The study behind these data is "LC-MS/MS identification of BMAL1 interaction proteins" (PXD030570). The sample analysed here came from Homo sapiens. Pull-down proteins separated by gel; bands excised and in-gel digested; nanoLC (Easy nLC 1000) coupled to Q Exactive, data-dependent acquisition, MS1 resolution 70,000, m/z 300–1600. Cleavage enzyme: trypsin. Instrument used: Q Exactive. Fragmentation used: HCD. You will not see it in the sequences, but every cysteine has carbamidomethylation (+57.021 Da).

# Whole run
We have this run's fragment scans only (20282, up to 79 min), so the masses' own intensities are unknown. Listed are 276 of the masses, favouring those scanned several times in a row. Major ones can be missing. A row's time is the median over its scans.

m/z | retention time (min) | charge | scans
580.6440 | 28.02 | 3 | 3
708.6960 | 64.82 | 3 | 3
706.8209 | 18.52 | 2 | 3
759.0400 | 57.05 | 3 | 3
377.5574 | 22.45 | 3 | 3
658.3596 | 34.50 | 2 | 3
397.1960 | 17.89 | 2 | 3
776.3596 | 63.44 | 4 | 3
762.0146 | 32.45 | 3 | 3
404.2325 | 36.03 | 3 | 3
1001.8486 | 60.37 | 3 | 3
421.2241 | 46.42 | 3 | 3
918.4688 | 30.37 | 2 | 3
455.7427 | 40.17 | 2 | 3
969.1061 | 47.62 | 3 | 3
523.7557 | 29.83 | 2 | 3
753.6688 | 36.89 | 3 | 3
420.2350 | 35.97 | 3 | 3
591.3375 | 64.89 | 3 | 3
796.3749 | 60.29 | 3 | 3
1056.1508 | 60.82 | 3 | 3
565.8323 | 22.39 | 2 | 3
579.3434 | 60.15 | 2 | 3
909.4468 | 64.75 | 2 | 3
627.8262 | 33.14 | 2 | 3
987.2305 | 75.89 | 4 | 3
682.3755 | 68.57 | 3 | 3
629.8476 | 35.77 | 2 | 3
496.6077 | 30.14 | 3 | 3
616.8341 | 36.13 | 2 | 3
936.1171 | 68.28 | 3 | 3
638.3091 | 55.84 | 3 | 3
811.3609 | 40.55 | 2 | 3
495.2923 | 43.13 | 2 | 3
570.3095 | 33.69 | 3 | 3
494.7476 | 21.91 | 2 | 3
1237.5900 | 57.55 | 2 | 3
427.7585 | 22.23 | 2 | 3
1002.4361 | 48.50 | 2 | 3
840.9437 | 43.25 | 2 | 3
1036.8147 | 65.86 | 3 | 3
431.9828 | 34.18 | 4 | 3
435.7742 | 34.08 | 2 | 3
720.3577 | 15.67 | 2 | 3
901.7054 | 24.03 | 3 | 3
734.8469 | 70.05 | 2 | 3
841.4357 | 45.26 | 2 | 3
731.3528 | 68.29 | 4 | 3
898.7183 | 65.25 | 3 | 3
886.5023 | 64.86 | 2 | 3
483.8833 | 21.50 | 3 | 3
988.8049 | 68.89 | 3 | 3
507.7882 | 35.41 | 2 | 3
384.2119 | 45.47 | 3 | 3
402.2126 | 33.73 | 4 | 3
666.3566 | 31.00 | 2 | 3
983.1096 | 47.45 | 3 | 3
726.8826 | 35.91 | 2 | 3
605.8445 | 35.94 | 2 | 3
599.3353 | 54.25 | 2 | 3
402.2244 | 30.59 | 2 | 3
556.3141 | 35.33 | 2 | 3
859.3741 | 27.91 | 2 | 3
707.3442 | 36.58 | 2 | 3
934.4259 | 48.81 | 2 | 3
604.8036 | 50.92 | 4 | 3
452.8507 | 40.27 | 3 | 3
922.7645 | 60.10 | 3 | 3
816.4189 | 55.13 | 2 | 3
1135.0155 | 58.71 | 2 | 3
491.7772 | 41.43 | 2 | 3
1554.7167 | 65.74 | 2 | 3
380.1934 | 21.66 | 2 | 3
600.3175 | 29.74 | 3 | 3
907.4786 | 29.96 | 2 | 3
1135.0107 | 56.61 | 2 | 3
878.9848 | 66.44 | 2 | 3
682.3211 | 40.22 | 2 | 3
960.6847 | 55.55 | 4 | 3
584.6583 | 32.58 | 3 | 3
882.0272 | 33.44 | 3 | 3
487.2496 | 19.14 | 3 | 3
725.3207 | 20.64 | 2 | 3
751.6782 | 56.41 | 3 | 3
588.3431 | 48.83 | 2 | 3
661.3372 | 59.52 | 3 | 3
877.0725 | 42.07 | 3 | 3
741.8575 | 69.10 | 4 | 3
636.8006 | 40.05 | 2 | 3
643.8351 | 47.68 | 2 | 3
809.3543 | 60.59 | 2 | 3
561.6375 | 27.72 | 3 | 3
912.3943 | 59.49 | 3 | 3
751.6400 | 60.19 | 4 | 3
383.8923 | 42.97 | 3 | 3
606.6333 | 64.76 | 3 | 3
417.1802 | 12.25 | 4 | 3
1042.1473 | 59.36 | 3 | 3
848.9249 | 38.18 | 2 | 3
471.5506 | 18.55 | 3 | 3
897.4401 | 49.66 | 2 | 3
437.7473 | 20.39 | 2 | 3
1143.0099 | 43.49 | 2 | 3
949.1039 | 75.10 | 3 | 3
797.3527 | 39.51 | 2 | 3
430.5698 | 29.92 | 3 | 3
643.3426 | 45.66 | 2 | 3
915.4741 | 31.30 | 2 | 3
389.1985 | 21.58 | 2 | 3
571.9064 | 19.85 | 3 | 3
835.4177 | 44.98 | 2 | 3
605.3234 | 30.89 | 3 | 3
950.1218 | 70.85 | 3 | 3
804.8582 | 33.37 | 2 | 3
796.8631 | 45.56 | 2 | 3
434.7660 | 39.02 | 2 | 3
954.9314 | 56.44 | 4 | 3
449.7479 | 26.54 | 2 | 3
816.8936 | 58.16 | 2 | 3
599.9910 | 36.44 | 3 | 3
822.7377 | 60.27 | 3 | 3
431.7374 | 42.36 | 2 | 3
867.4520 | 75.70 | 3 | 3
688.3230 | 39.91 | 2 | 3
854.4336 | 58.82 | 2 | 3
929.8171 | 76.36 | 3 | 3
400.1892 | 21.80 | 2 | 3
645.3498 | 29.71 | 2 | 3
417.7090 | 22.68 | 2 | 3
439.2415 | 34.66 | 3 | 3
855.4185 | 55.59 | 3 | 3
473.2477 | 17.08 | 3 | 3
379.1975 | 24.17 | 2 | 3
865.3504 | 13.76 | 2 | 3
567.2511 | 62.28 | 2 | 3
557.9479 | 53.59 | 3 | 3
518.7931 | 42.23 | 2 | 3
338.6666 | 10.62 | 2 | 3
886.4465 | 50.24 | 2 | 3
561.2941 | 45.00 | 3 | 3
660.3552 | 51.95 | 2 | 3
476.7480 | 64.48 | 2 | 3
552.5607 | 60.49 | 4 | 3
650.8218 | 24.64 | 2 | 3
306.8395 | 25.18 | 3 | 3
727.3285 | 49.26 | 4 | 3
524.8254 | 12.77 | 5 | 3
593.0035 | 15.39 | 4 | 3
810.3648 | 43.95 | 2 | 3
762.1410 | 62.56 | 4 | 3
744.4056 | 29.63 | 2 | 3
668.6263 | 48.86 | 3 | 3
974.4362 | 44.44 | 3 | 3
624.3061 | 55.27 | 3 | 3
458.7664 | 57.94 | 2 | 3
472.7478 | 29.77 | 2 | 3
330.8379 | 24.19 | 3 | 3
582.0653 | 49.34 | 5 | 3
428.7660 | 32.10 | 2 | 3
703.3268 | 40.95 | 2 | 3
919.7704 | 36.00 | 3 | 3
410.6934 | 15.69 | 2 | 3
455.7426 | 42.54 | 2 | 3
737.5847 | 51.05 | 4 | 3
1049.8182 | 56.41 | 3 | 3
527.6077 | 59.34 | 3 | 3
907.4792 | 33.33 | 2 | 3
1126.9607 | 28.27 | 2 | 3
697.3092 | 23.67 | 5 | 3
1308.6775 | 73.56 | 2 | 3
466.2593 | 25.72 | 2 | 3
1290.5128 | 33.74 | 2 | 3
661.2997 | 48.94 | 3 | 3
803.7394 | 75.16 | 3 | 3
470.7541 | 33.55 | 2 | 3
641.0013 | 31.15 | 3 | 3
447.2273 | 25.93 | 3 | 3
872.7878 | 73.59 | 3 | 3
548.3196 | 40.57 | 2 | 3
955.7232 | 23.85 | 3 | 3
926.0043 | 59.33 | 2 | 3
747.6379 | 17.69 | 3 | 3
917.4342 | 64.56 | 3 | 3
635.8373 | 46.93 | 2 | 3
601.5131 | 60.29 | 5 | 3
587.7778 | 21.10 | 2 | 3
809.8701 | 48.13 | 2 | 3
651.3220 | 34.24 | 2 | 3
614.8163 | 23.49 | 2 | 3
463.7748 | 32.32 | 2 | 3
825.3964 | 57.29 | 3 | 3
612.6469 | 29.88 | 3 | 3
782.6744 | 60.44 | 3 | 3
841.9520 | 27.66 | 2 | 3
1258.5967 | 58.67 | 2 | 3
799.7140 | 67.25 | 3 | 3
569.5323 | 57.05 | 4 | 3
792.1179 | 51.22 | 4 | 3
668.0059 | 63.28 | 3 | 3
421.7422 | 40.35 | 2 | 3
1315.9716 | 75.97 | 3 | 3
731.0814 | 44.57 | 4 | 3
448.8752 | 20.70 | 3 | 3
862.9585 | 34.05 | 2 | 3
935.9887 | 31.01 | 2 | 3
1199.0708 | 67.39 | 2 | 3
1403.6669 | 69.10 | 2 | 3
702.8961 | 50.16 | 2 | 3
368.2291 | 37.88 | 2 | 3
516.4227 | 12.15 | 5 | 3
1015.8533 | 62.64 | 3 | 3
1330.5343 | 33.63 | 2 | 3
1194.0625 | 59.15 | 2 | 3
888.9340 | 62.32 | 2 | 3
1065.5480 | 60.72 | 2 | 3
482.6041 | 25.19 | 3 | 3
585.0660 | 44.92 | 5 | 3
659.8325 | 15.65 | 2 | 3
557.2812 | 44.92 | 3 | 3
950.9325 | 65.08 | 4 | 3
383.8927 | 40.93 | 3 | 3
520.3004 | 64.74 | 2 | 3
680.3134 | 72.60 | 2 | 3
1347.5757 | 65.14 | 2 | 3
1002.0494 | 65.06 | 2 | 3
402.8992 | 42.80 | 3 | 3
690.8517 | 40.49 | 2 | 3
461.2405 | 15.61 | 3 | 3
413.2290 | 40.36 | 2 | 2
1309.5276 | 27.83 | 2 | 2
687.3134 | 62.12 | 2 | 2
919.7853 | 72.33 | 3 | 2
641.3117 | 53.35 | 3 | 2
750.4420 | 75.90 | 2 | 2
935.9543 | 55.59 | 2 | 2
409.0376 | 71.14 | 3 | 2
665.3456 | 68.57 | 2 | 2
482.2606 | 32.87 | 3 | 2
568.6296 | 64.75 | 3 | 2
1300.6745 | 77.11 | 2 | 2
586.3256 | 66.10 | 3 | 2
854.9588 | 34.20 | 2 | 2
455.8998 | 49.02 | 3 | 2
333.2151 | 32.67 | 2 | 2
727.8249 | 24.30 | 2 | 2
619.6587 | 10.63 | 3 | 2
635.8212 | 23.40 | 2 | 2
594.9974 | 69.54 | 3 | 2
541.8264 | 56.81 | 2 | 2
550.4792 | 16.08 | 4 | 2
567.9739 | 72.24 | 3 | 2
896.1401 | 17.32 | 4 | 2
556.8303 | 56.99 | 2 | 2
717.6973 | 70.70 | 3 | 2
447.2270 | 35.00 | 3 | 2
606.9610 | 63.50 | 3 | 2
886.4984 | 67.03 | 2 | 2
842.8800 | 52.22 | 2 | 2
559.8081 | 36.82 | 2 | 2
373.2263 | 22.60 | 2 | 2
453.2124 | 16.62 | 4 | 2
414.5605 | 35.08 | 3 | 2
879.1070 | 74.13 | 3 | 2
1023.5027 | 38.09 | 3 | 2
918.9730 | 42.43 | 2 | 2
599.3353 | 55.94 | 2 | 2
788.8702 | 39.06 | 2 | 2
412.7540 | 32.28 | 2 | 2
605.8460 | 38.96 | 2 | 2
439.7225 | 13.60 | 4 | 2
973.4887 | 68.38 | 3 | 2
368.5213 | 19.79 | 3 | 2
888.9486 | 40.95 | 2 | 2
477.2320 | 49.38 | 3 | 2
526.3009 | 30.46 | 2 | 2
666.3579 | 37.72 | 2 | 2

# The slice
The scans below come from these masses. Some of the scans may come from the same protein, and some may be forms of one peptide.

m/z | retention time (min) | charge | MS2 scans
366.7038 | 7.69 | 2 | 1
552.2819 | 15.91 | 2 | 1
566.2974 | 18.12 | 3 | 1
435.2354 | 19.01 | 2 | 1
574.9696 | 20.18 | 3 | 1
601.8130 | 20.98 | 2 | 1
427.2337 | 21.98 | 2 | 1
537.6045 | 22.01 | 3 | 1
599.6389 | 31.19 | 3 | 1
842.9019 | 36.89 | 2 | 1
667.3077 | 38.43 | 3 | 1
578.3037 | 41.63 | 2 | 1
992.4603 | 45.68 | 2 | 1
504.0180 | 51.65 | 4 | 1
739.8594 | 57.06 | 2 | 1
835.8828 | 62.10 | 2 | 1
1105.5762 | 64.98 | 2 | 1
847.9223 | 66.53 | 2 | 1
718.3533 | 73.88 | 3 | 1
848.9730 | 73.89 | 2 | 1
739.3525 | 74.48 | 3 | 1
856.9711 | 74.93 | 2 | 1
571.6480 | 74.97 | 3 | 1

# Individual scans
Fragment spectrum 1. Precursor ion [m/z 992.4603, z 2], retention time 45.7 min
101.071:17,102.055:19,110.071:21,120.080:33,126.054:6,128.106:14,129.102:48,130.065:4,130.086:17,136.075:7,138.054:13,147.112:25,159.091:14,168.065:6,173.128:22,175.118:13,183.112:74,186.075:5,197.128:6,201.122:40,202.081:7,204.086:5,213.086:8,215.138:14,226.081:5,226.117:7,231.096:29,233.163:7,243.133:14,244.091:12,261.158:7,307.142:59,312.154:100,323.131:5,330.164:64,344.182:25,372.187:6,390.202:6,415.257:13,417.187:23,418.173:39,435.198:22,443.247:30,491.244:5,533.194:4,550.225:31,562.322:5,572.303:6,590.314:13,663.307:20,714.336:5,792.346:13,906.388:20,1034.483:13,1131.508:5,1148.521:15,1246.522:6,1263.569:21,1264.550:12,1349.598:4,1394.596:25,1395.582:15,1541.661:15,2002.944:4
Annotated peaks:
- 101.071: Q immonium
- 102.055: E immonium
- 120.080: F immonium
- 129.102: y1-H2O
- 130.086: y1-NH3
- 147.112: y1
- 173.128: a2
- 183.112: b2-H2O
- 201.122: b2
- 213.086: internal TE-H2O
- 215.138: internal EL-CO
- 226.081: internal NE-H2O
- 231.096: internal TE
- 233.163: internal LF-CO
- 243.133: internal EL
- 244.091: internal NE
- 261.158: internal LF
- 307.142: y2
- 312.154: b3-H2O
- 330.164: b3
- 344.182: internal TEL
- 372.187: internal KNE
- 390.202: internal ELF
- 417.187: y3-H2O
- 418.173: y3-NH3
- 435.198: y3
- 443.247: b4
- 491.244: internal TELF
- 533.194: y4-NH3
- 550.225: y4
- 562.322: a5
- 572.303: b5-H2O
- 590.314: b5
- 663.307: y5
- 792.346: y6
- 906.388: y7
- 1034.483: y8
- 1131.508: y9-NH3
- 1148.521: y9
- 1246.522: y10-NH3
- 1263.569: y10
- 1394.596: y11
- 1541.661: y12
Top hit: VTELFMDNKNELDQCK (confidence 0.99)
Protein: Kinesin-like protein KIF11 (KIF11, P52732)

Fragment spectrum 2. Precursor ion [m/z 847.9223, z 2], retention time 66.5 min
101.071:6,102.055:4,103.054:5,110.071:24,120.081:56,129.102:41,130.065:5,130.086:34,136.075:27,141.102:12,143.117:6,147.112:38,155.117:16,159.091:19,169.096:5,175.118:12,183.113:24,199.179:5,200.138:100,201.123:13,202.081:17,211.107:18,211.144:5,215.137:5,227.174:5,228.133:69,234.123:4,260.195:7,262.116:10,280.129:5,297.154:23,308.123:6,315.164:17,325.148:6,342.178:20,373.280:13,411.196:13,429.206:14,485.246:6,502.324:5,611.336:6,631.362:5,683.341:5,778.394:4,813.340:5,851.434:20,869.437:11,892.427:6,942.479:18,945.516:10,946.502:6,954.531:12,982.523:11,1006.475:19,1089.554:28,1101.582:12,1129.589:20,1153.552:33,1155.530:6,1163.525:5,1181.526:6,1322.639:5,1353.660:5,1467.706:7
Annotated peaks:
- 102.055: E immonium
- 120.081: F immonium
- 129.102: y1-H2O
- 130.086: y1-NH3
- 147.112: y1
- 183.113: internal SL-H2O
- 199.179: internal LI-CO
- 200.138: a2
- 201.123: internal SL
- 202.081: internal NS
- 211.107: b2-NH3
- 227.174: internal LI
- 228.133: b2
- 234.123: internal FN-CO
- 260.195: y2
- 262.116: internal FN
- 297.154: internal LNS-H2O
- 315.164: internal LNS
- 325.148: b3-NH3
- 342.178: b3
- 373.280: y3
- 411.196: b4-H2O
- 429.206: b4
- 502.324: y4
- 631.362: y5
- 778.394: y6
- 892.427: y7
- 942.479: y8-CH4SO
- 1006.475: y8
- 1089.554: y9-CH4SO
- 1153.552: y9
- 1353.660: y11
- 1467.706: y12
Top hit: NLNSLFNNM[Oxidation]EELIK (confidence 0.99)
Protein: Kinesin-like protein KIF11 (KIF11, P52732)

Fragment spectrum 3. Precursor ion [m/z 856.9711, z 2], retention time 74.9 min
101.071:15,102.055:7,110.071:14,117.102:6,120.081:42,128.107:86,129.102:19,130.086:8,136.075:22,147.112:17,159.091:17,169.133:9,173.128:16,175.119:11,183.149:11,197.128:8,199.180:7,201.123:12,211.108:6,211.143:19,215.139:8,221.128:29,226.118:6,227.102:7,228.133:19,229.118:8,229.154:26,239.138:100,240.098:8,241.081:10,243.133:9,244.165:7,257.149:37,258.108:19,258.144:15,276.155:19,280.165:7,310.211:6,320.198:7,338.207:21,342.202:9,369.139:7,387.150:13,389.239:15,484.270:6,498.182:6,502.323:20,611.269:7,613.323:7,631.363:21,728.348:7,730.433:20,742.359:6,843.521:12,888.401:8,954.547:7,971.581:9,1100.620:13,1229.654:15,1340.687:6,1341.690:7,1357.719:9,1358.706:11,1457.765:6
Annotated peaks:
- 101.071: Q immonium
- 102.055: E immonium
- 128.107: a1
- 129.102: y1-H2O
- 130.086: y1-NH3
- 147.112: y1
- 173.128: internal TV-CO
- 201.123: internal TV
- 211.108: internal VE-H2O
- 215.139: internal EL-CO
- 228.133: internal VQ
- 229.118: internal VE
- 229.154: a2
- 239.138: b2-H2O
- 240.098: internal QE-H2O
- 243.133: internal EL
- 257.149: b2
- 258.108: internal QE
- 258.144: y2-H2O
- 276.155: y2
- 338.207: b3-H2O
- 342.202: internal IVE
- 369.139: internal QEE-H2O
- 387.150: internal QEE
- 389.239: y3
- 484.270: b4
- 502.323: y4
- 613.323: b5
- 631.363: y5
- 730.433: y6
- 742.359: b6
- 843.521: y7
- 954.547: y8-NH3
- 971.581: y8
- 1100.620: y9
- 1229.654: y10
- 1340.687: y11-NH3
- 1341.690: y11-NH3 M+1
- 1357.719: y11
Top hit: [Acetyl]-LTVQEEQIVELIEK (confidence 0.85); alternatively other (confidence 0.15)
Protein: Kinesin-like protein KIF11 (KIF11, P52732)

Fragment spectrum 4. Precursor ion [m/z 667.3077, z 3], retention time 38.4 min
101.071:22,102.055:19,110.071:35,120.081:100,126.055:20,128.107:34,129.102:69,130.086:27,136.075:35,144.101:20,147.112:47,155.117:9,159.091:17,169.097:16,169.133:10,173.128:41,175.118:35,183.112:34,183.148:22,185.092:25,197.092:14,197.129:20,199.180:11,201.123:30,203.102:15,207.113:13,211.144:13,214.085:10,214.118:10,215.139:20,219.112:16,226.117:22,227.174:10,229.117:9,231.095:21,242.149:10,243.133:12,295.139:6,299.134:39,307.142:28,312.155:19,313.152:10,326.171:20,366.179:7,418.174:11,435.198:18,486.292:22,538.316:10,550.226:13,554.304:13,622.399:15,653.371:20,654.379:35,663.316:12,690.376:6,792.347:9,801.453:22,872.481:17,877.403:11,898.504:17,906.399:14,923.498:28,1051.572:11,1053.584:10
Compared with scan 1, the neutral mass is about 16.00 Da heavier. Recurring here: that scan's b2, y1, y2, y3, y4, y5, y6 and y7.
Annotated peaks:
- 101.071: Q immonium
- 102.055: E immonium
- 120.081: F immonium
- 129.102: y1-H2O
- 130.086: y1-NH3
- 147.112: y1
- 173.128: a2
- 183.112: b2-H2O
- 201.123: b2
- 307.142: y2
- 312.155: b3-H2O
- 418.174: y3-NH3
- 435.198: y3
- 550.226: y4
- 663.316: y5
- 792.347: y6
- 906.399: y7
Top hit: VTELFM[Oxidation]DNKNELDQCK (confidence 0.99)
Protein: Kinesin-like protein KIF11 (KIF11, P52732)

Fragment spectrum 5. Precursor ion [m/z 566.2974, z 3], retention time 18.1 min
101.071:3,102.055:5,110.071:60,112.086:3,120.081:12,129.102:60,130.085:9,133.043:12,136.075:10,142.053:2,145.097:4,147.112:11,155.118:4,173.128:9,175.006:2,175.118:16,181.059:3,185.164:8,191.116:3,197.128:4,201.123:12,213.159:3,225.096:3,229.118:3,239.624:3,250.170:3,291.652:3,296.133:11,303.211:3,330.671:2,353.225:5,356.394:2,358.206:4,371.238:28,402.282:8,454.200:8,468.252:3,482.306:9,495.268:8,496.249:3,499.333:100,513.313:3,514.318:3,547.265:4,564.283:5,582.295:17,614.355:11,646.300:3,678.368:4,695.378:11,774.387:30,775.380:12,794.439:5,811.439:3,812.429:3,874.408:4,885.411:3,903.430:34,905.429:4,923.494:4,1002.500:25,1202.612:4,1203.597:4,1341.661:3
Annotated peaks:
- 102.055: E immonium
- 110.071: H immonium
- 112.086: R-NH3 immonium
- 129.102: y1-H2O
- 130.085: y1-NH3
- 133.043: C(cam) immonium
- 147.112: y1
- 173.128: internal SI-CO
- 185.164: internal IV-CO
- 197.128: internal PV
- 201.123: internal SI
- 213.159: internal IV
- 225.096: internal HS
- 229.118: internal VE
- 239.624: b5-NH3(2+)
- 250.170: y4(2+)
- 291.652: b6(2+)
- 296.133: internal SAH
- 303.211: y2
- 353.225: internal PVR
- 358.206: b4
- 402.282: y3
- 468.252: internal DPVR
- 482.306: y4-NH3
- 495.268: b5
- 499.333: y4
- 564.283: b6-H2O
- 582.295: b6
- 614.355: y5
- 695.378: b7
- 774.387: y6
- 794.439: b8
- 885.411: y7-H2O
- 903.430: y7
- 923.494: b9
- 1002.500: y8
- 1202.612: y10
Top hit: KASAHSIVECDPVRK (confidence 0.99)
Protein: Kinesin-like protein KIF11 (KIF11, P52732)

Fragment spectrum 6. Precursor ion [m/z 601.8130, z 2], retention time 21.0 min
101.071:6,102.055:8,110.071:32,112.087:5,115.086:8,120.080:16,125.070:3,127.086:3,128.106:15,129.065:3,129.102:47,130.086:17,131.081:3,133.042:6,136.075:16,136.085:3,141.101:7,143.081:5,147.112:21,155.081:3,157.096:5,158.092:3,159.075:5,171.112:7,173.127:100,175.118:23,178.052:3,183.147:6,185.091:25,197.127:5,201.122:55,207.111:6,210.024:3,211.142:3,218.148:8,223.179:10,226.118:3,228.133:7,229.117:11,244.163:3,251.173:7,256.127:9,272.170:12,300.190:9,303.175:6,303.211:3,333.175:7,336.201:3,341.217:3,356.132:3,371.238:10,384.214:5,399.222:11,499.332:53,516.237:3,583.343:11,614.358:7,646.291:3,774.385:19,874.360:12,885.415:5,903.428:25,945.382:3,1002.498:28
Against scan 5, the neutral mass is about 494.26 Da lighter. The peaks in common include scan 5's y1, y2, y4, y5, y6, y7 and y8. Shifted by that mass: scan 5's b7 to 201.122 (b2 here).
Annotated peaks:
- 102.055: E immonium
- 112.087: R-NH3 immonium
- 129.102: y1-H2O
- 130.086: y1-NH3
- 133.042: C(cam) immonium
- 147.112: y1
- 173.127: a2
- 197.127: internal PV
- 201.122: b2
- 229.117: internal VE
- 300.190: b3
- 303.211: y2
- 499.332: y4
- 614.358: y5
- 774.385: y6
- 885.415: y7-H2O
- 903.428: y7
- 1002.498: y8
Top hit: SIVECDPVRK (confidence 0.99)
Protein: Kinesin-like protein KIF11 (KIF11, P52732)

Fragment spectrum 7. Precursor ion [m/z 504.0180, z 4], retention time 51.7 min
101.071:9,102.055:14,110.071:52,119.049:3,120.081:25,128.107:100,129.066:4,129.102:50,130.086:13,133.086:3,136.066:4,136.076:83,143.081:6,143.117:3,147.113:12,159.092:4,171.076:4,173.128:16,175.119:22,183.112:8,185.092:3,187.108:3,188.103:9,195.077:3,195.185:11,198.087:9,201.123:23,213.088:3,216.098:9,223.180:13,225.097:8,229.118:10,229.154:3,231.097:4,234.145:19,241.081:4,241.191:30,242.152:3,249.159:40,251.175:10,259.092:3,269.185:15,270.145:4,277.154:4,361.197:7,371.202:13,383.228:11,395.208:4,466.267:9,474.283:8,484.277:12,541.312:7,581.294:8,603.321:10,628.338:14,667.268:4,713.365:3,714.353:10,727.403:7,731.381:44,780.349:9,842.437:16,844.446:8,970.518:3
Annotated peaks:
- 102.055: E immonium
- 110.071: H immonium
- 128.107: a1
- 129.102: y1-H2O
- 130.086: y1-NH3
- 147.113: y1
- 234.145: y2
- 241.191: a2
- 251.175: b2-H2O
- 269.185: b2
- 371.202: y3
- 383.228: b3
- 466.267: b4-H2O
- 484.277: b4
- 541.312: y5
- 628.338: y6
- 727.403: y7
- 842.437: y8
- 970.518: y9
Top hit: [Acetyl]-LLNTVEETTKDVSGLHSK (confidence 0.85); alternatively other (confidence 0.15)
Protein: Kinesin-like protein KIF11 (KIF11, P52732)

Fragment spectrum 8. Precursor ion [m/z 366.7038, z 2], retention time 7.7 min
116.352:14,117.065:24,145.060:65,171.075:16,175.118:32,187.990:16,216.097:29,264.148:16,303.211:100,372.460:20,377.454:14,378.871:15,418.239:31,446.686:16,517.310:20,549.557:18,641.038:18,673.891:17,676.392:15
Annotated peaks:
- 117.065: a2
- 145.060: b2
- 175.118: y1
- 216.097: b3
- 303.211: y2
- 418.239: y3
- 517.310: y4
Top hit: SGAVDKR (confidence 0.99)
Protein: Kinesin-like protein KIF11 (KIF11, P52732)

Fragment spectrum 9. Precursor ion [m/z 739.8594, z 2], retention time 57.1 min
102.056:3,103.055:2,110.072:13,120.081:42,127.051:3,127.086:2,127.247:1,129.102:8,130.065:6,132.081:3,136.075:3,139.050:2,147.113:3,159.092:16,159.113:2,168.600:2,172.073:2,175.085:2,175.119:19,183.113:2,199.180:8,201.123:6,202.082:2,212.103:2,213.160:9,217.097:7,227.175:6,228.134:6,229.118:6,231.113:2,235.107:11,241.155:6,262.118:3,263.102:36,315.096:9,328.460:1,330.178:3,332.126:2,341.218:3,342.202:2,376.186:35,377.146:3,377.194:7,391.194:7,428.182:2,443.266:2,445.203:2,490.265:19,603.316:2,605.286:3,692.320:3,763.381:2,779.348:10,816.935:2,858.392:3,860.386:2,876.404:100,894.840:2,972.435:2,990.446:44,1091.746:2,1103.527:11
Annotated peaks:
- 102.056: E immonium
- 120.081: F immonium
- 175.119: y1
- 199.180: internal LL-CO
- 201.123: internal DL-CO
- 212.103: internal NP
- 227.175: internal LL
- 228.134: internal LN
- 229.118: internal DL
- 235.107: a2
- 263.102: b2
- 341.218: internal LLN
- 342.202: internal DLL
- 376.186: b3
- 391.194: y3
- 490.265: y4
- 603.316: b5
- 605.286: y5
- 692.320: y6
- 779.348: y7
- 858.392: y8-H2O
- 876.404: y8
- 972.435: b9-NH3
- 990.446: y9
- 1103.527: y10
Top hit: FDLLNPSSDVSER (confidence 0.99)
Protein: Kinesin-like protein KIF11 (KIF11, P52732)

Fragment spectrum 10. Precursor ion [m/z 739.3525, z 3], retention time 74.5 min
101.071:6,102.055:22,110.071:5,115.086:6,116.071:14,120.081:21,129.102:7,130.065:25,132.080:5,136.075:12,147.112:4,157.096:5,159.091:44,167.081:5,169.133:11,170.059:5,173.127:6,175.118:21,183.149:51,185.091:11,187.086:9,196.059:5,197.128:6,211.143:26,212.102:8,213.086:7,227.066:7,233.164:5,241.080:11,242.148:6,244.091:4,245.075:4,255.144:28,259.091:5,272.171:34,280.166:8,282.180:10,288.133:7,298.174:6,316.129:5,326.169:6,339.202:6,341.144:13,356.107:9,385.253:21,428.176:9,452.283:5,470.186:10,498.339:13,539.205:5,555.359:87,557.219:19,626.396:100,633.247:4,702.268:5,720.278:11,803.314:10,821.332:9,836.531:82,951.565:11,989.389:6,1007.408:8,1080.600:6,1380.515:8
Annotated peaks:
- 102.055: E immonium
- 136.075: Y immonium
- 157.096: a2
- 159.091: W immonium
- 167.081: b2-H2O
- 175.118: y1
- 183.149: internal PL-CO
- 185.091: b2
- 211.143: internal PL
- 212.102: internal PN
- 213.086: internal DP
- 227.066: internal ED-H2O
- 241.080: internal EE-H2O
- 242.148: internal LAG
- 244.091: internal NE
- 245.075: internal ED
- 255.144: y2-NH3
- 259.091: internal EE
- 272.171: y2
- 282.180: internal PLA
- 288.133: internal TW
- 316.129: internal WE
- 326.169: internal DPL
- 339.202: internal PLAG
- 341.144: internal PNE
- 385.253: y3
- 428.176: b4
- 452.283: internal PLAGI
- 470.186: internal PNEE
- 498.339: y4
- 539.205: b5-H2O
- 555.359: y5
- 557.219: b5
- 626.396: y6
- 633.247: internal PNEEY
- 702.268: b6-H2O
- 720.278: b6
- 803.314: b7-H2O
- 821.332: b7
- 836.531: y8
- 951.565: y9
- 989.389: b8-H2O
- 1007.408: b8
- 1080.600: y10
- 1380.515: b11
Top hit: SPNEEYTWEEDPLAGIIPR (confidence 0.99)
Protein: Kinesin-like protein KIF11 (KIF11, P52732)

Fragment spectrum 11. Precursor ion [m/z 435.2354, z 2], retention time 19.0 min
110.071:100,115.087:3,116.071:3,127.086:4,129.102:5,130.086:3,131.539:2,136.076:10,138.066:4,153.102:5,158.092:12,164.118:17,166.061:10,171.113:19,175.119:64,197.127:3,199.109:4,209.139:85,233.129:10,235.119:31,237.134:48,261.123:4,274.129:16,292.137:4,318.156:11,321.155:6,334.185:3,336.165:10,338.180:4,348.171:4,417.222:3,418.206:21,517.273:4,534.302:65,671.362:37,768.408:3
Annotated peaks:
- 110.071: H immonium
- 136.076: Y immonium
- 158.092: y1-NH3
- 171.113: a2
- 175.119: y1
- 197.127: internal VP
- 199.109: b2
- 209.139: internal HV-CO
- 233.129: internal PY-CO
- 235.119: internal PH
- 237.134: internal HV
- 261.123: internal PY
- 318.156: b3-H2O
- 321.155: y2-NH3
- 334.185: internal PHV
- 336.165: b3
- 338.180: y2
- 417.222: b4-H2O
- 418.206: y3-NH3
- 517.273: y4-NH3
- 534.302: y4
- 671.362: y5
- 768.408: y6
Top hit: TPHVPYR (confidence 0.99)
Protein: Kinesin-like protein KIF11 (KIF11, P52732)

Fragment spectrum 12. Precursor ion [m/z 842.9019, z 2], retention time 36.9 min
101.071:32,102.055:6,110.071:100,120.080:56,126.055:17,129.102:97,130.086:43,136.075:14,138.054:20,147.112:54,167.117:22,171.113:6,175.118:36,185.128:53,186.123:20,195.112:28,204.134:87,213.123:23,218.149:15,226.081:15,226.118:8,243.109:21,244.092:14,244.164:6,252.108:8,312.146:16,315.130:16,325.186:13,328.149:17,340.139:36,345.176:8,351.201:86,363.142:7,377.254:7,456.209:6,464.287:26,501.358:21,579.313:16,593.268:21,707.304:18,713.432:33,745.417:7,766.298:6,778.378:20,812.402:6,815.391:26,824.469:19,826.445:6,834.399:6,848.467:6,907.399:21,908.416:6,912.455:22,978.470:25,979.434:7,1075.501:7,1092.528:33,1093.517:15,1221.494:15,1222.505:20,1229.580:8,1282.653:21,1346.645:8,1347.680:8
Annotated peaks:
- 101.071: Q immonium
- 102.055: E immonium
- 110.071: H immonium
- 120.080: F immonium
- 129.102: y1-H2O
- 130.086: y1-NH3
- 147.112: y1
- 185.128: a2
- 186.123: y2-H2O
- 195.112: b2-H2O
- 204.134: y2
- 213.123: b2
- 244.092: internal DQ
- 252.108: internal HN
- 315.130: internal NAE
- 328.149: b3
- 351.201: y3
- 456.209: b4
- 464.287: y4
- 579.313: y5
- 593.268: b5
- 707.304: b6
- 834.399: p-NH3(2+)
- 907.399: b8
- 978.470: y9
- 1075.501: y10-NH3
- 1092.528: y10
- 1221.494: b11
- 1222.505: b11 M+1
- 1229.580: y11
Top hit: [Acetyl]-AVDQHNAEAQDIFGK (confidence 0.85); alternatively other (confidence 0.15)
Protein: Kinesin-like protein KIF11 (KIF11, P52732)

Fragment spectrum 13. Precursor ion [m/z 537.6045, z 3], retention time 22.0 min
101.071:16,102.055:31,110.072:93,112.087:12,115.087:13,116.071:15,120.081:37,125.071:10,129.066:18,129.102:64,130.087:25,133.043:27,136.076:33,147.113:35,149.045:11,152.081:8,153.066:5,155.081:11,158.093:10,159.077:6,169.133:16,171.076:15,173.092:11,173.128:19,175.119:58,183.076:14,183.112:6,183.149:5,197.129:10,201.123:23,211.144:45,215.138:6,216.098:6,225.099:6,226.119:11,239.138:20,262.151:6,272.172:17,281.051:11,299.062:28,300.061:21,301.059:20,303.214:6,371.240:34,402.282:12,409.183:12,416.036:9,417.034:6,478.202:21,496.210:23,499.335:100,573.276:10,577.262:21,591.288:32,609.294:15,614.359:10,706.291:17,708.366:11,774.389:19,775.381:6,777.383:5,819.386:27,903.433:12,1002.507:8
Against scan 5, the neutral mass is about 86.08 Da lighter. Shared peaks include that scan's y1, y2, y3, y4, y5, y6, y7 and y8. Moved by the same mass: scan 5's b5 to 409.183 (b4 here), b6 to 496.210 (b5 here), b7 to 609.294 (b6 here), b8 to 708.366 (b7 here).
Annotated peaks:
- 102.055: E immonium
- 110.072: H immonium
- 112.087: R-NH3 immonium
- 129.102: y1-H2O
- 130.087: y1-NH3
- 133.043: C(cam) immonium
- 147.113: y1
- 173.092: a2
- 183.076: b2-H2O
- 303.214: y2
- 402.282: y3
- 409.183: b4
- 478.202: b5-H2O
- 496.210: b5
- 499.335: y4
- 591.288: b6-H2O
- 609.294: b6
- 614.359: y5
- 708.366: b7
- 774.389: y6
- 903.433: y7
- 1002.507: y8
Top hit: [Acetyl]-ASAHSIVECDPVRK (confidence 0.85); alternatively other (confidence 0.15)
Protein: Kinesin-like protein KIF11 (KIF11, P52732)

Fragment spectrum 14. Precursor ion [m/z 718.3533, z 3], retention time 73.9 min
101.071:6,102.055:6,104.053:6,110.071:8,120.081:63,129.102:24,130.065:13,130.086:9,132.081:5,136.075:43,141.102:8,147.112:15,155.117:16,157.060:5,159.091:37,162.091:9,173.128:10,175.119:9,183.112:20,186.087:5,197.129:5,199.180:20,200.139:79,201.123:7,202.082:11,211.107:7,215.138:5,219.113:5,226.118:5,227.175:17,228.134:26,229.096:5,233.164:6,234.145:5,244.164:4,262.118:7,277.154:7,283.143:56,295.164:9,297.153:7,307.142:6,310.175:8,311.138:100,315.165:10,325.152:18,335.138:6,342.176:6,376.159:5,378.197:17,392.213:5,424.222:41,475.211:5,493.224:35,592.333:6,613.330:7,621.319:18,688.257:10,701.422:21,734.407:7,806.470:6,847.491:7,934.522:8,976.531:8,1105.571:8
Relative to scan 2, this peptide measures about 458.21 Da heavier. The peaks in common include that scan's b2, b3 and y1.
Annotated peaks:
- 102.055: E immonium
- 104.053: M immonium
- 120.081: F immonium
- 129.102: y1-H2O
- 130.086: y1-NH3
- 147.112: y1
- 200.139: a2
- 211.107: b2-NH3
- 228.134: b2
- 234.145: y2
- 297.153: internal LNS-H2O
- 315.165: internal LNS
- 325.152: b3-NH3
- 342.176: b3
- 376.159: internal FNN
- 378.197: y4
- 475.211: y5-H2O
- 493.224: y5
- 621.319: y6
- 734.407: y7
- 847.491: y8
- 976.531: y9
- 1105.571: y10
Top hit: NLNSLFNNMEELIKDGSSK (confidence 0.99)
Protein: Kinesin-like protein KIF11 (KIF11, P52732)

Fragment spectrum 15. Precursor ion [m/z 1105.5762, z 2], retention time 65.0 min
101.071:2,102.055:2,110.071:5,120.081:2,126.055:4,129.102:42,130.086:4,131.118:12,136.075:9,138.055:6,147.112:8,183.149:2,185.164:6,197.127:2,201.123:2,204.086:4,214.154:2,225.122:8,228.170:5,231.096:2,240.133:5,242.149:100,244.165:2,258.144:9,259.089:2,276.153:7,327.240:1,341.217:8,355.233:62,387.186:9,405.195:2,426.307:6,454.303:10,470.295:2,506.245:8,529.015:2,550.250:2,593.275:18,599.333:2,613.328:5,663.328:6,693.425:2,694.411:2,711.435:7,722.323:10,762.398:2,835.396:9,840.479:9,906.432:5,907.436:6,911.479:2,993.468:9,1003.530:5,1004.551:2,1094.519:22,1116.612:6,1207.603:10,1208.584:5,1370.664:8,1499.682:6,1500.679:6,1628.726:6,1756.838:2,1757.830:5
Annotated peaks:
- 101.071: Q immonium
- 102.055: E immonium
- 129.102: y1-H2O
- 130.086: y1-NH3
- 136.075: Y immonium
- 147.112: y1
- 214.154: a2
- 225.122: b2-NH3
- 228.170: internal VK
- 231.096: internal TE
- 242.149: b2
- 258.144: y2-H2O
- 259.089: internal EE
- 276.153: y2
- 327.240: a3
- 341.217: internal QLV
- 355.233: b3
- 387.186: y3-H2O
- 405.195: y3
- 426.307: a4
- 454.303: b4
- 470.295: internal LVKE
- 506.245: y4
- 550.250: internal KEEY
- 593.275: y5
- 693.425: b6-H2O
- 694.411: b6-NH3
- 711.435: b6
- 722.323: y6
- 835.396: y7
- 840.479: b7
- 906.432: y8
- 907.436: y8 M+1
- 993.468: y9
- 1003.530: b8
- 1094.519: y10
- 1116.612: b9
- 1207.603: y11
- 1370.664: y12
- 1499.682: y13
- 1500.679: y13 M+1
- 1628.726: y14
- 1756.838: y15
- 1757.830: y15 M+1
Top hit: LQLVKEEYITSALESTEEK (confidence 0.99)
Protein: Kinesin-like protein KIF11 (KIF11, P52732)

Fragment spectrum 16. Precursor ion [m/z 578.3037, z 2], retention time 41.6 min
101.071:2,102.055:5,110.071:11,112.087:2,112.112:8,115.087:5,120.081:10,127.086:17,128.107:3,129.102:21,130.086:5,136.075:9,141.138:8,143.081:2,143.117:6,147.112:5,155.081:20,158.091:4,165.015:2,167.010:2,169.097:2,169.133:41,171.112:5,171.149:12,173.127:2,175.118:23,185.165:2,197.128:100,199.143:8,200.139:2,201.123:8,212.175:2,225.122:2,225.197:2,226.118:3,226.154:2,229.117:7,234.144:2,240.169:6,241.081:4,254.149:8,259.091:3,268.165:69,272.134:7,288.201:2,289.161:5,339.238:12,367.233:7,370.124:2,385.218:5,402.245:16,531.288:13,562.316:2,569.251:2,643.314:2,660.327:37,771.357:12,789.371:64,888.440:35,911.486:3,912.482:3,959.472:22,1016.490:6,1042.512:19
Annotated peaks:
- 102.055: E immonium
- 112.087: R-NH3 immonium
- 112.112: a1
- 143.117: internal AV-CO
- 158.091: y1-NH3
- 169.133: a2
- 171.112: internal AV
- 175.118: y1
- 197.128: b2
- 201.123: internal VE-CO
- 229.117: internal VE
- 240.169: a3
- 241.081: internal EE-H2O
- 259.091: internal EE
- 268.165: b3
- 272.134: y2-NH3
- 289.161: y2
- 339.238: a4
- 367.233: b4
- 385.218: y3-NH3
- 402.245: y3
- 531.288: y4
- 660.327: y5
- 771.357: y6-H2O
- 789.371: y6
- 888.440: y7
- 959.472: y8
- 1016.490: y9
Top hit: [Delta:H(2)C(2)]-IGAVEEELNR (confidence 0.85); alternatively other (confidence 0.15)
Protein: Kinesin-like protein KIF11 (KIF11, P52732)

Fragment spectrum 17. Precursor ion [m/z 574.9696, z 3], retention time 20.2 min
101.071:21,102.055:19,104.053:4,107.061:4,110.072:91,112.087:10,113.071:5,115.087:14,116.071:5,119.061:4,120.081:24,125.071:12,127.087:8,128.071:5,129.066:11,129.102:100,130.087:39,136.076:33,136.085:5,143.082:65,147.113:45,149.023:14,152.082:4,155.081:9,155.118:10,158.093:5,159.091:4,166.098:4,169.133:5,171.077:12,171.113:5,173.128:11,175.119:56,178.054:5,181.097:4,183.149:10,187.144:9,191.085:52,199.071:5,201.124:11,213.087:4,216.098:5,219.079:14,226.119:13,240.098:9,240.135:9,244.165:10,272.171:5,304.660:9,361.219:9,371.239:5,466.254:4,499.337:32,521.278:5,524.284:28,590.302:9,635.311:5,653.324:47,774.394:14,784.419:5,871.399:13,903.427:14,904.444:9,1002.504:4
Relative to scan 5, this peptide measures about 26.02 Da heavier. Shared peaks include that scan's y1, y4, y6, y7 and y8. Shifted by that mass, divided by the ion's charge: that scan's b5 to 521.278, b6(2+) to 304.660.
Annotated peaks:
- 102.055: E immonium
- 110.072: H immonium
- 112.087: R-NH3 immonium
- 129.102: y1-H2O
- 130.087: y1-NH3
- 147.113: y1
- 155.118: b1
- 304.660: b6(2+)
- 466.254: b9-H2O(2+)
- 499.337: y4
- 521.278: b5
- 590.302: b6-H2O
- 774.394: y6
- 903.427: y7
- 1002.504: y8
Top hit: [Delta:H(2)C(2)]-KASAHSIVECDPVRK (confidence 0.80); alternatively other (confidence 0.20)
Protein: Kinesin-like protein KIF11 (KIF11, P52732), if the peptide is right

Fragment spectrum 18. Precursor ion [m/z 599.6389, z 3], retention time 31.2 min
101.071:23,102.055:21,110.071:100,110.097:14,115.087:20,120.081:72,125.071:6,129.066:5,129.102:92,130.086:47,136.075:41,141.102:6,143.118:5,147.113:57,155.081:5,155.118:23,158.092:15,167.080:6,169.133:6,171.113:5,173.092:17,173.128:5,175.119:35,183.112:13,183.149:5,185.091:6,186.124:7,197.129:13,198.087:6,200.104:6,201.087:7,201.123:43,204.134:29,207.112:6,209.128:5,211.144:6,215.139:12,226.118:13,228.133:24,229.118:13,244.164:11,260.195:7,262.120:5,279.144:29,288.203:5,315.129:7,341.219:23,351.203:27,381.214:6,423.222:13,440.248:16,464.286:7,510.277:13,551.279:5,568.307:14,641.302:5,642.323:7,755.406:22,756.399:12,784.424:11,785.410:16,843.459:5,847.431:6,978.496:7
Against scan 12, the neutral mass is about 112.11 Da heavier. The peaks in common include scan 12's y1, y2, y3 and y4. Moved by the same mass: that scan's b3 to 440.248 (b4 here), b4 to 568.307 (b5 here).
Annotated peaks:
- 101.071: Q immonium
- 102.055: E immonium
- 110.071: H immonium
- 120.081: F immonium
- 129.102: y1-H2O
- 130.086: y1-NH3
- 147.113: y1
- 155.118: b1
- 186.124: y2-H2O
- 204.134: y2
- 209.128: b2-NH3
- 315.129: internal NAE
- 351.203: y3
- 423.222: b4-NH3
- 440.248: b4
- 464.286: y4
- 551.279: b5-NH3
- 568.307: b5
- 978.496: y9
Top hit: [Delta:H(2)C(2)]-KAVDQHNAEAQDIFGK (confidence 0.90)
Protein: Kinesin-like protein KIF11 (KIF11, P52732)

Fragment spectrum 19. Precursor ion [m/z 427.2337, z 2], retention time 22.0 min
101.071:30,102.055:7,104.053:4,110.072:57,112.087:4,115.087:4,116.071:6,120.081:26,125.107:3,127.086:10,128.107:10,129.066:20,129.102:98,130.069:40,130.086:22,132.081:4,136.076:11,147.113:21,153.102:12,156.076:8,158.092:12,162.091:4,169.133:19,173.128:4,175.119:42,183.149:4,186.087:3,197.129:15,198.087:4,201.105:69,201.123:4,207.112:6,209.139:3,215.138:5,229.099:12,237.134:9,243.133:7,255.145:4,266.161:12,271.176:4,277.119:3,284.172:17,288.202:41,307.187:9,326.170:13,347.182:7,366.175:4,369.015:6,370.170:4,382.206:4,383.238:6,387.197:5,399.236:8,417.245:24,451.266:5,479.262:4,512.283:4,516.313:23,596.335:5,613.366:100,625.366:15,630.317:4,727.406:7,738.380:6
Annotated peaks:
- 102.055: E immonium
- 104.053: M immonium
- 110.072: H immonium
- 129.102: y1-H2O
- 130.086: y1-NH3
- 147.113: y1
- 201.105: a2
- 229.099: b2
- 266.161: y2-H2O
- 284.172: y2
- 366.175: internal EVH
- 383.238: y3
- 479.262: internal LEVH
- 512.283: y4
- 625.366: y5
Top hit: [Delta:H(2)C(2)]-AMLEVHK (confidence 0.70); alternatively other (confidence 0.30)
Protein: Kinesin-like protein KIF11 (KIF11, P52732), if the peptide is right

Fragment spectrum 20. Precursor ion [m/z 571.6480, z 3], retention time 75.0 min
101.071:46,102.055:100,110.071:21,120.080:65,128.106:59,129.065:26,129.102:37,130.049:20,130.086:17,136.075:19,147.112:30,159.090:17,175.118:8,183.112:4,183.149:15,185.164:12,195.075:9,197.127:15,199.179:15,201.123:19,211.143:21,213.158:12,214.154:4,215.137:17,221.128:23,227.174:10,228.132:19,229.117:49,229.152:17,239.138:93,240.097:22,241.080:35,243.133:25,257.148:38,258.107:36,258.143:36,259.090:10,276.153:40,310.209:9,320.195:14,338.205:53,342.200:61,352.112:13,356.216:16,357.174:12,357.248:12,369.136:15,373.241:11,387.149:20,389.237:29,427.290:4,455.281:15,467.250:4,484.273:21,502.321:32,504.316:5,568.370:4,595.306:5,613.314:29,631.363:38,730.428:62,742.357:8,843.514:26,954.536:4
The same neutral mass as scan 3, at another charge and at about the same time. Shared peaks include scan 3's b6, y1, y2, y3, y4, y5, y6 and y7.
Annotated peaks:
- 101.071: Q immonium
- 102.055: E immonium
- 128.106: a1
- 129.102: y1-H2O
- 130.086: y1-NH3
- 147.112: y1
- 183.112: internal TV-H2O
- 185.164: internal IV-CO
- 199.179: internal LI-CO
- 201.123: internal TV
- 213.158: internal IV
- 215.137: internal EL-CO
- 227.174: internal LI
- 228.132: internal VQ
- 229.117: internal VE
- 229.152: a2
- 239.138: b2-H2O
- 240.097: internal QE-H2O
- 241.080: internal EE-H2O
- 243.133: internal EL
- 257.148: b2
- 258.107: internal QE
- 258.143: y2-H2O
- 259.090: internal EE
- 276.153: y2
- 338.205: b3-H2O
- 342.200: internal IVE
- 356.216: b3
- 357.174: internal VQE
- 369.136: internal QEE-H2O
- 387.149: internal QEE
- 389.237: y3
- 455.281: internal IVEL
- 467.250: b4-NH3
- 484.273: b4
- 502.321: y4
- 595.306: b5-H2O
- 613.314: b5
- 631.363: y5
- 730.428: y6
- 742.357: b6
- 843.514: y7
- 954.536: y8-NH3
Top hit: [Acetyl]-LTVQEEQIVELIEK (confidence 0.90)
Protein: Kinesin-like protein KIF11 (KIF11, P52732)

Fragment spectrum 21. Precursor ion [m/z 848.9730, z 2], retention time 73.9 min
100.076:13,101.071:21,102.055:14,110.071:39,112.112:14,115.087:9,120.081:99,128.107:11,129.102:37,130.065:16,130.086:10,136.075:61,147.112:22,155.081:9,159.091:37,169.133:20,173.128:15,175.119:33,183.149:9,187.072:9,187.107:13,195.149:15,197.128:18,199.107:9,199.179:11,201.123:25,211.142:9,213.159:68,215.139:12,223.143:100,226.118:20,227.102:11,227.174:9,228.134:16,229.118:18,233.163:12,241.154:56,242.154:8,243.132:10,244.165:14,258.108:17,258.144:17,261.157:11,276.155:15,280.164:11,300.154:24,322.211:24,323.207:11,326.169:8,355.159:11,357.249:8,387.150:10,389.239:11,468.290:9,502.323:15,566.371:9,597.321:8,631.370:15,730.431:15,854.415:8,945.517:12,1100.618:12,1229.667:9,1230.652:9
Compared with scan 20, the neutral mass is about 15.99 Da lighter. The peaks in common include scan 20's y1, y2, y3, y4, y5 and y6. Shifted by that mass: that scan's b2 to 241.154, b5 to 597.321.
Annotated peaks:
- 101.071: Q immonium
- 102.055: E immonium
- 112.112: a1
- 129.102: y1-H2O
- 130.086: y1-NH3
- 147.112: y1
- 213.159: a2
- 223.143: b2-H2O
- 241.154: b2
- 258.144: y2-H2O
- 276.155: y2
- 322.211: b3-H2O
- 387.150: internal QEE
- 389.239: y3
- 502.323: y4
- 597.321: b5
- 631.370: y5
- 730.431: y6
- 854.415: b7
- 1100.618: y9
- 1229.667: y10
Top hit: [Delta:H(2)C(2)]-LTVQEEQIVELIEK (confidence 0.90)
Protein: Kinesin-like protein KIF11 (KIF11, P52732)

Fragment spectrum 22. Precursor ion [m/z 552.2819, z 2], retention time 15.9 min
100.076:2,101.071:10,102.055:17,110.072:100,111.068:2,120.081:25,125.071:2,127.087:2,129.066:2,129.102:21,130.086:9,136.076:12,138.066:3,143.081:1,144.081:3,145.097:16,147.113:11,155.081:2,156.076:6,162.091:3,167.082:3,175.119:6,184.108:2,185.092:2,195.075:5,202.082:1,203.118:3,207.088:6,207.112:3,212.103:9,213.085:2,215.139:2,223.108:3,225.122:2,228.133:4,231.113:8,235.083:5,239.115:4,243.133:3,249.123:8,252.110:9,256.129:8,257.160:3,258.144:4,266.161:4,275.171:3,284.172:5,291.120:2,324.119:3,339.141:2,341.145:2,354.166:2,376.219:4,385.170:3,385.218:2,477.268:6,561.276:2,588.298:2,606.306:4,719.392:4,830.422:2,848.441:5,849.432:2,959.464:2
Annotated peaks:
- 100.076: a1
- 101.071: Q immonium
- 102.055: E immonium
- 129.102: y1-H2O
- 130.086: y1-NH3
- 147.113: y1
- 228.133: a2
- 256.129: b2
- 257.160: y2-H2O
- 258.144: y2-NH3
- 275.171: y2
- 376.219: y3
- 385.170: b3
- 477.268: y4
- 588.298: y5-H2O
- 606.306: y5
- 719.392: y6
- 830.422: y7-H2O
- 848.441: y7
- 959.464: y8-NH3
Top hit: [Delta:H(2)C(2)]-TQELETTQK (confidence 0.90)
Protein: Kinesin-like protein KIF11 (KIF11, P52732)

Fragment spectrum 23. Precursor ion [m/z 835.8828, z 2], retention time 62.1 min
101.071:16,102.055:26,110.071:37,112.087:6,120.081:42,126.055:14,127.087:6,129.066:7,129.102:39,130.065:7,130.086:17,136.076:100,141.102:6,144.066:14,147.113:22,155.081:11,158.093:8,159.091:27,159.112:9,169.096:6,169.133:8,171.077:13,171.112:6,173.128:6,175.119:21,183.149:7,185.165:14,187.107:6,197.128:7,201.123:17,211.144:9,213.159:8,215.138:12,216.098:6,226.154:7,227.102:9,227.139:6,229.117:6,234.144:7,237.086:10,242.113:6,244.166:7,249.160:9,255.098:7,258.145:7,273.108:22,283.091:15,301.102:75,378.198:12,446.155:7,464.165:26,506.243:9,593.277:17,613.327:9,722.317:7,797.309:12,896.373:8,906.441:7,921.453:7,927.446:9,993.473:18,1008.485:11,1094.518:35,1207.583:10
Against scan 15, this peptide measures about 539.39 Da lighter. Recurring here: scan 15's y1, y4, y5, y6, y8, y9 and y10.
Annotated peaks:
- 102.055: E immonium
- 129.102: y1-H2O
- 130.086: y1-NH3
- 136.076: Y immonium
- 144.066: a1
- 147.113: y1
- 197.128: internal IT-H2O
- 215.138: internal IT
- 258.145: y2-H2O
- 273.108: a2
- 283.091: b2-H2O
- 301.102: b2
- 446.155: b3-H2O
- 464.165: b3
- 506.243: y4
- 593.277: y5
- 722.317: y6
- 906.441: y8
- 993.473: y9
- 1094.518: y10
Top hit: [Acetyl]-EEYITSALESTEEK (confidence 0.80); alternatively other (confidence 0.20)
Protein: Kinesin-like protein KIF11 (KIF11, P52732), if the peptide is right

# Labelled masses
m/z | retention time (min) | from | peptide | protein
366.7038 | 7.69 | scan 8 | SGAVDKR | KIF11
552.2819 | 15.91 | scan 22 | [Delta:H(2)C(2)]-TQELETTQK | KIF11
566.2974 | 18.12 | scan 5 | KASAHSIVECDPVRK | KIF11
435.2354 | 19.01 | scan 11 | TPHVPYR | KIF11
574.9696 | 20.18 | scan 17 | [Delta:H(2)C(2)]-KASAHSIVECDPVRK (uncertain) | KIF11, if the peptide is right
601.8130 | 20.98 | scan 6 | SIVECDPVRK | KIF11
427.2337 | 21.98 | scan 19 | [Delta:H(2)C(2)]-AMLEVHK (uncertain) | KIF11, if the peptide is right
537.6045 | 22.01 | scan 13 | [Acetyl]-ASAHSIVECDPVRK | KIF11
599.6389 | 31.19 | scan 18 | [Delta:H(2)C(2)]-KAVDQHNAEAQDIFGK | KIF11
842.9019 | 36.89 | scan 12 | [Acetyl]-AVDQHNAEAQDIFGK | KIF11
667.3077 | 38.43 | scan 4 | VTELFM[Oxidation]DNKNELDQCK | KIF11
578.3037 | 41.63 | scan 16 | [Delta:H(2)C(2)]-IGAVEEELNR | KIF11
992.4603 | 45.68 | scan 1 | VTELFMDNKNELDQCK | KIF11
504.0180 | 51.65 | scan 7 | [Acetyl]-LLNTVEETTKDVSGLHSK | KIF11
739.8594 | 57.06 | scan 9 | FDLLNPSSDVSER | KIF11
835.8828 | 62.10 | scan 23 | [Acetyl]-EEYITSALESTEEK (uncertain) | KIF11, if the peptide is right
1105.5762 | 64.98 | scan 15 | LQLVKEEYITSALESTEEK | KIF11
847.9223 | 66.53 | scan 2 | NLNSLFNNM[Oxidation]EELIK | KIF11
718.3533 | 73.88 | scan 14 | NLNSLFNNMEELIKDGSSK | KIF11
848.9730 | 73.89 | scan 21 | [Delta:H(2)C(2)]-LTVQEEQIVELIEK | KIF11
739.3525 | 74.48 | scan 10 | SPNEEYTWEEDPLAGIIPR | KIF11
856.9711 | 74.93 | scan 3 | [Acetyl]-LTVQEEQIVELIEK | KIF11
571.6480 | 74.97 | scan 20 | [Acetyl]-LTVQEEQIVELIEK | KIF11

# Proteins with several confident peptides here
- Scans 1, 2, 3, 4, 5, 6, 7, 8, 9, 10, 11, 12, 13, 14, 15, 16, 18, 20, 21 and 22: 17 peptides of Kinesin-like protein KIF11 (KIF11, P52732). These scans cover residues 34-48, 120-138, 169-181, 275-281, 306-312, 412-451, 458-466, 473-491, 499-516 and 521-555 of its 1056 residues. Scans 17, 19 and 23 may belong here too.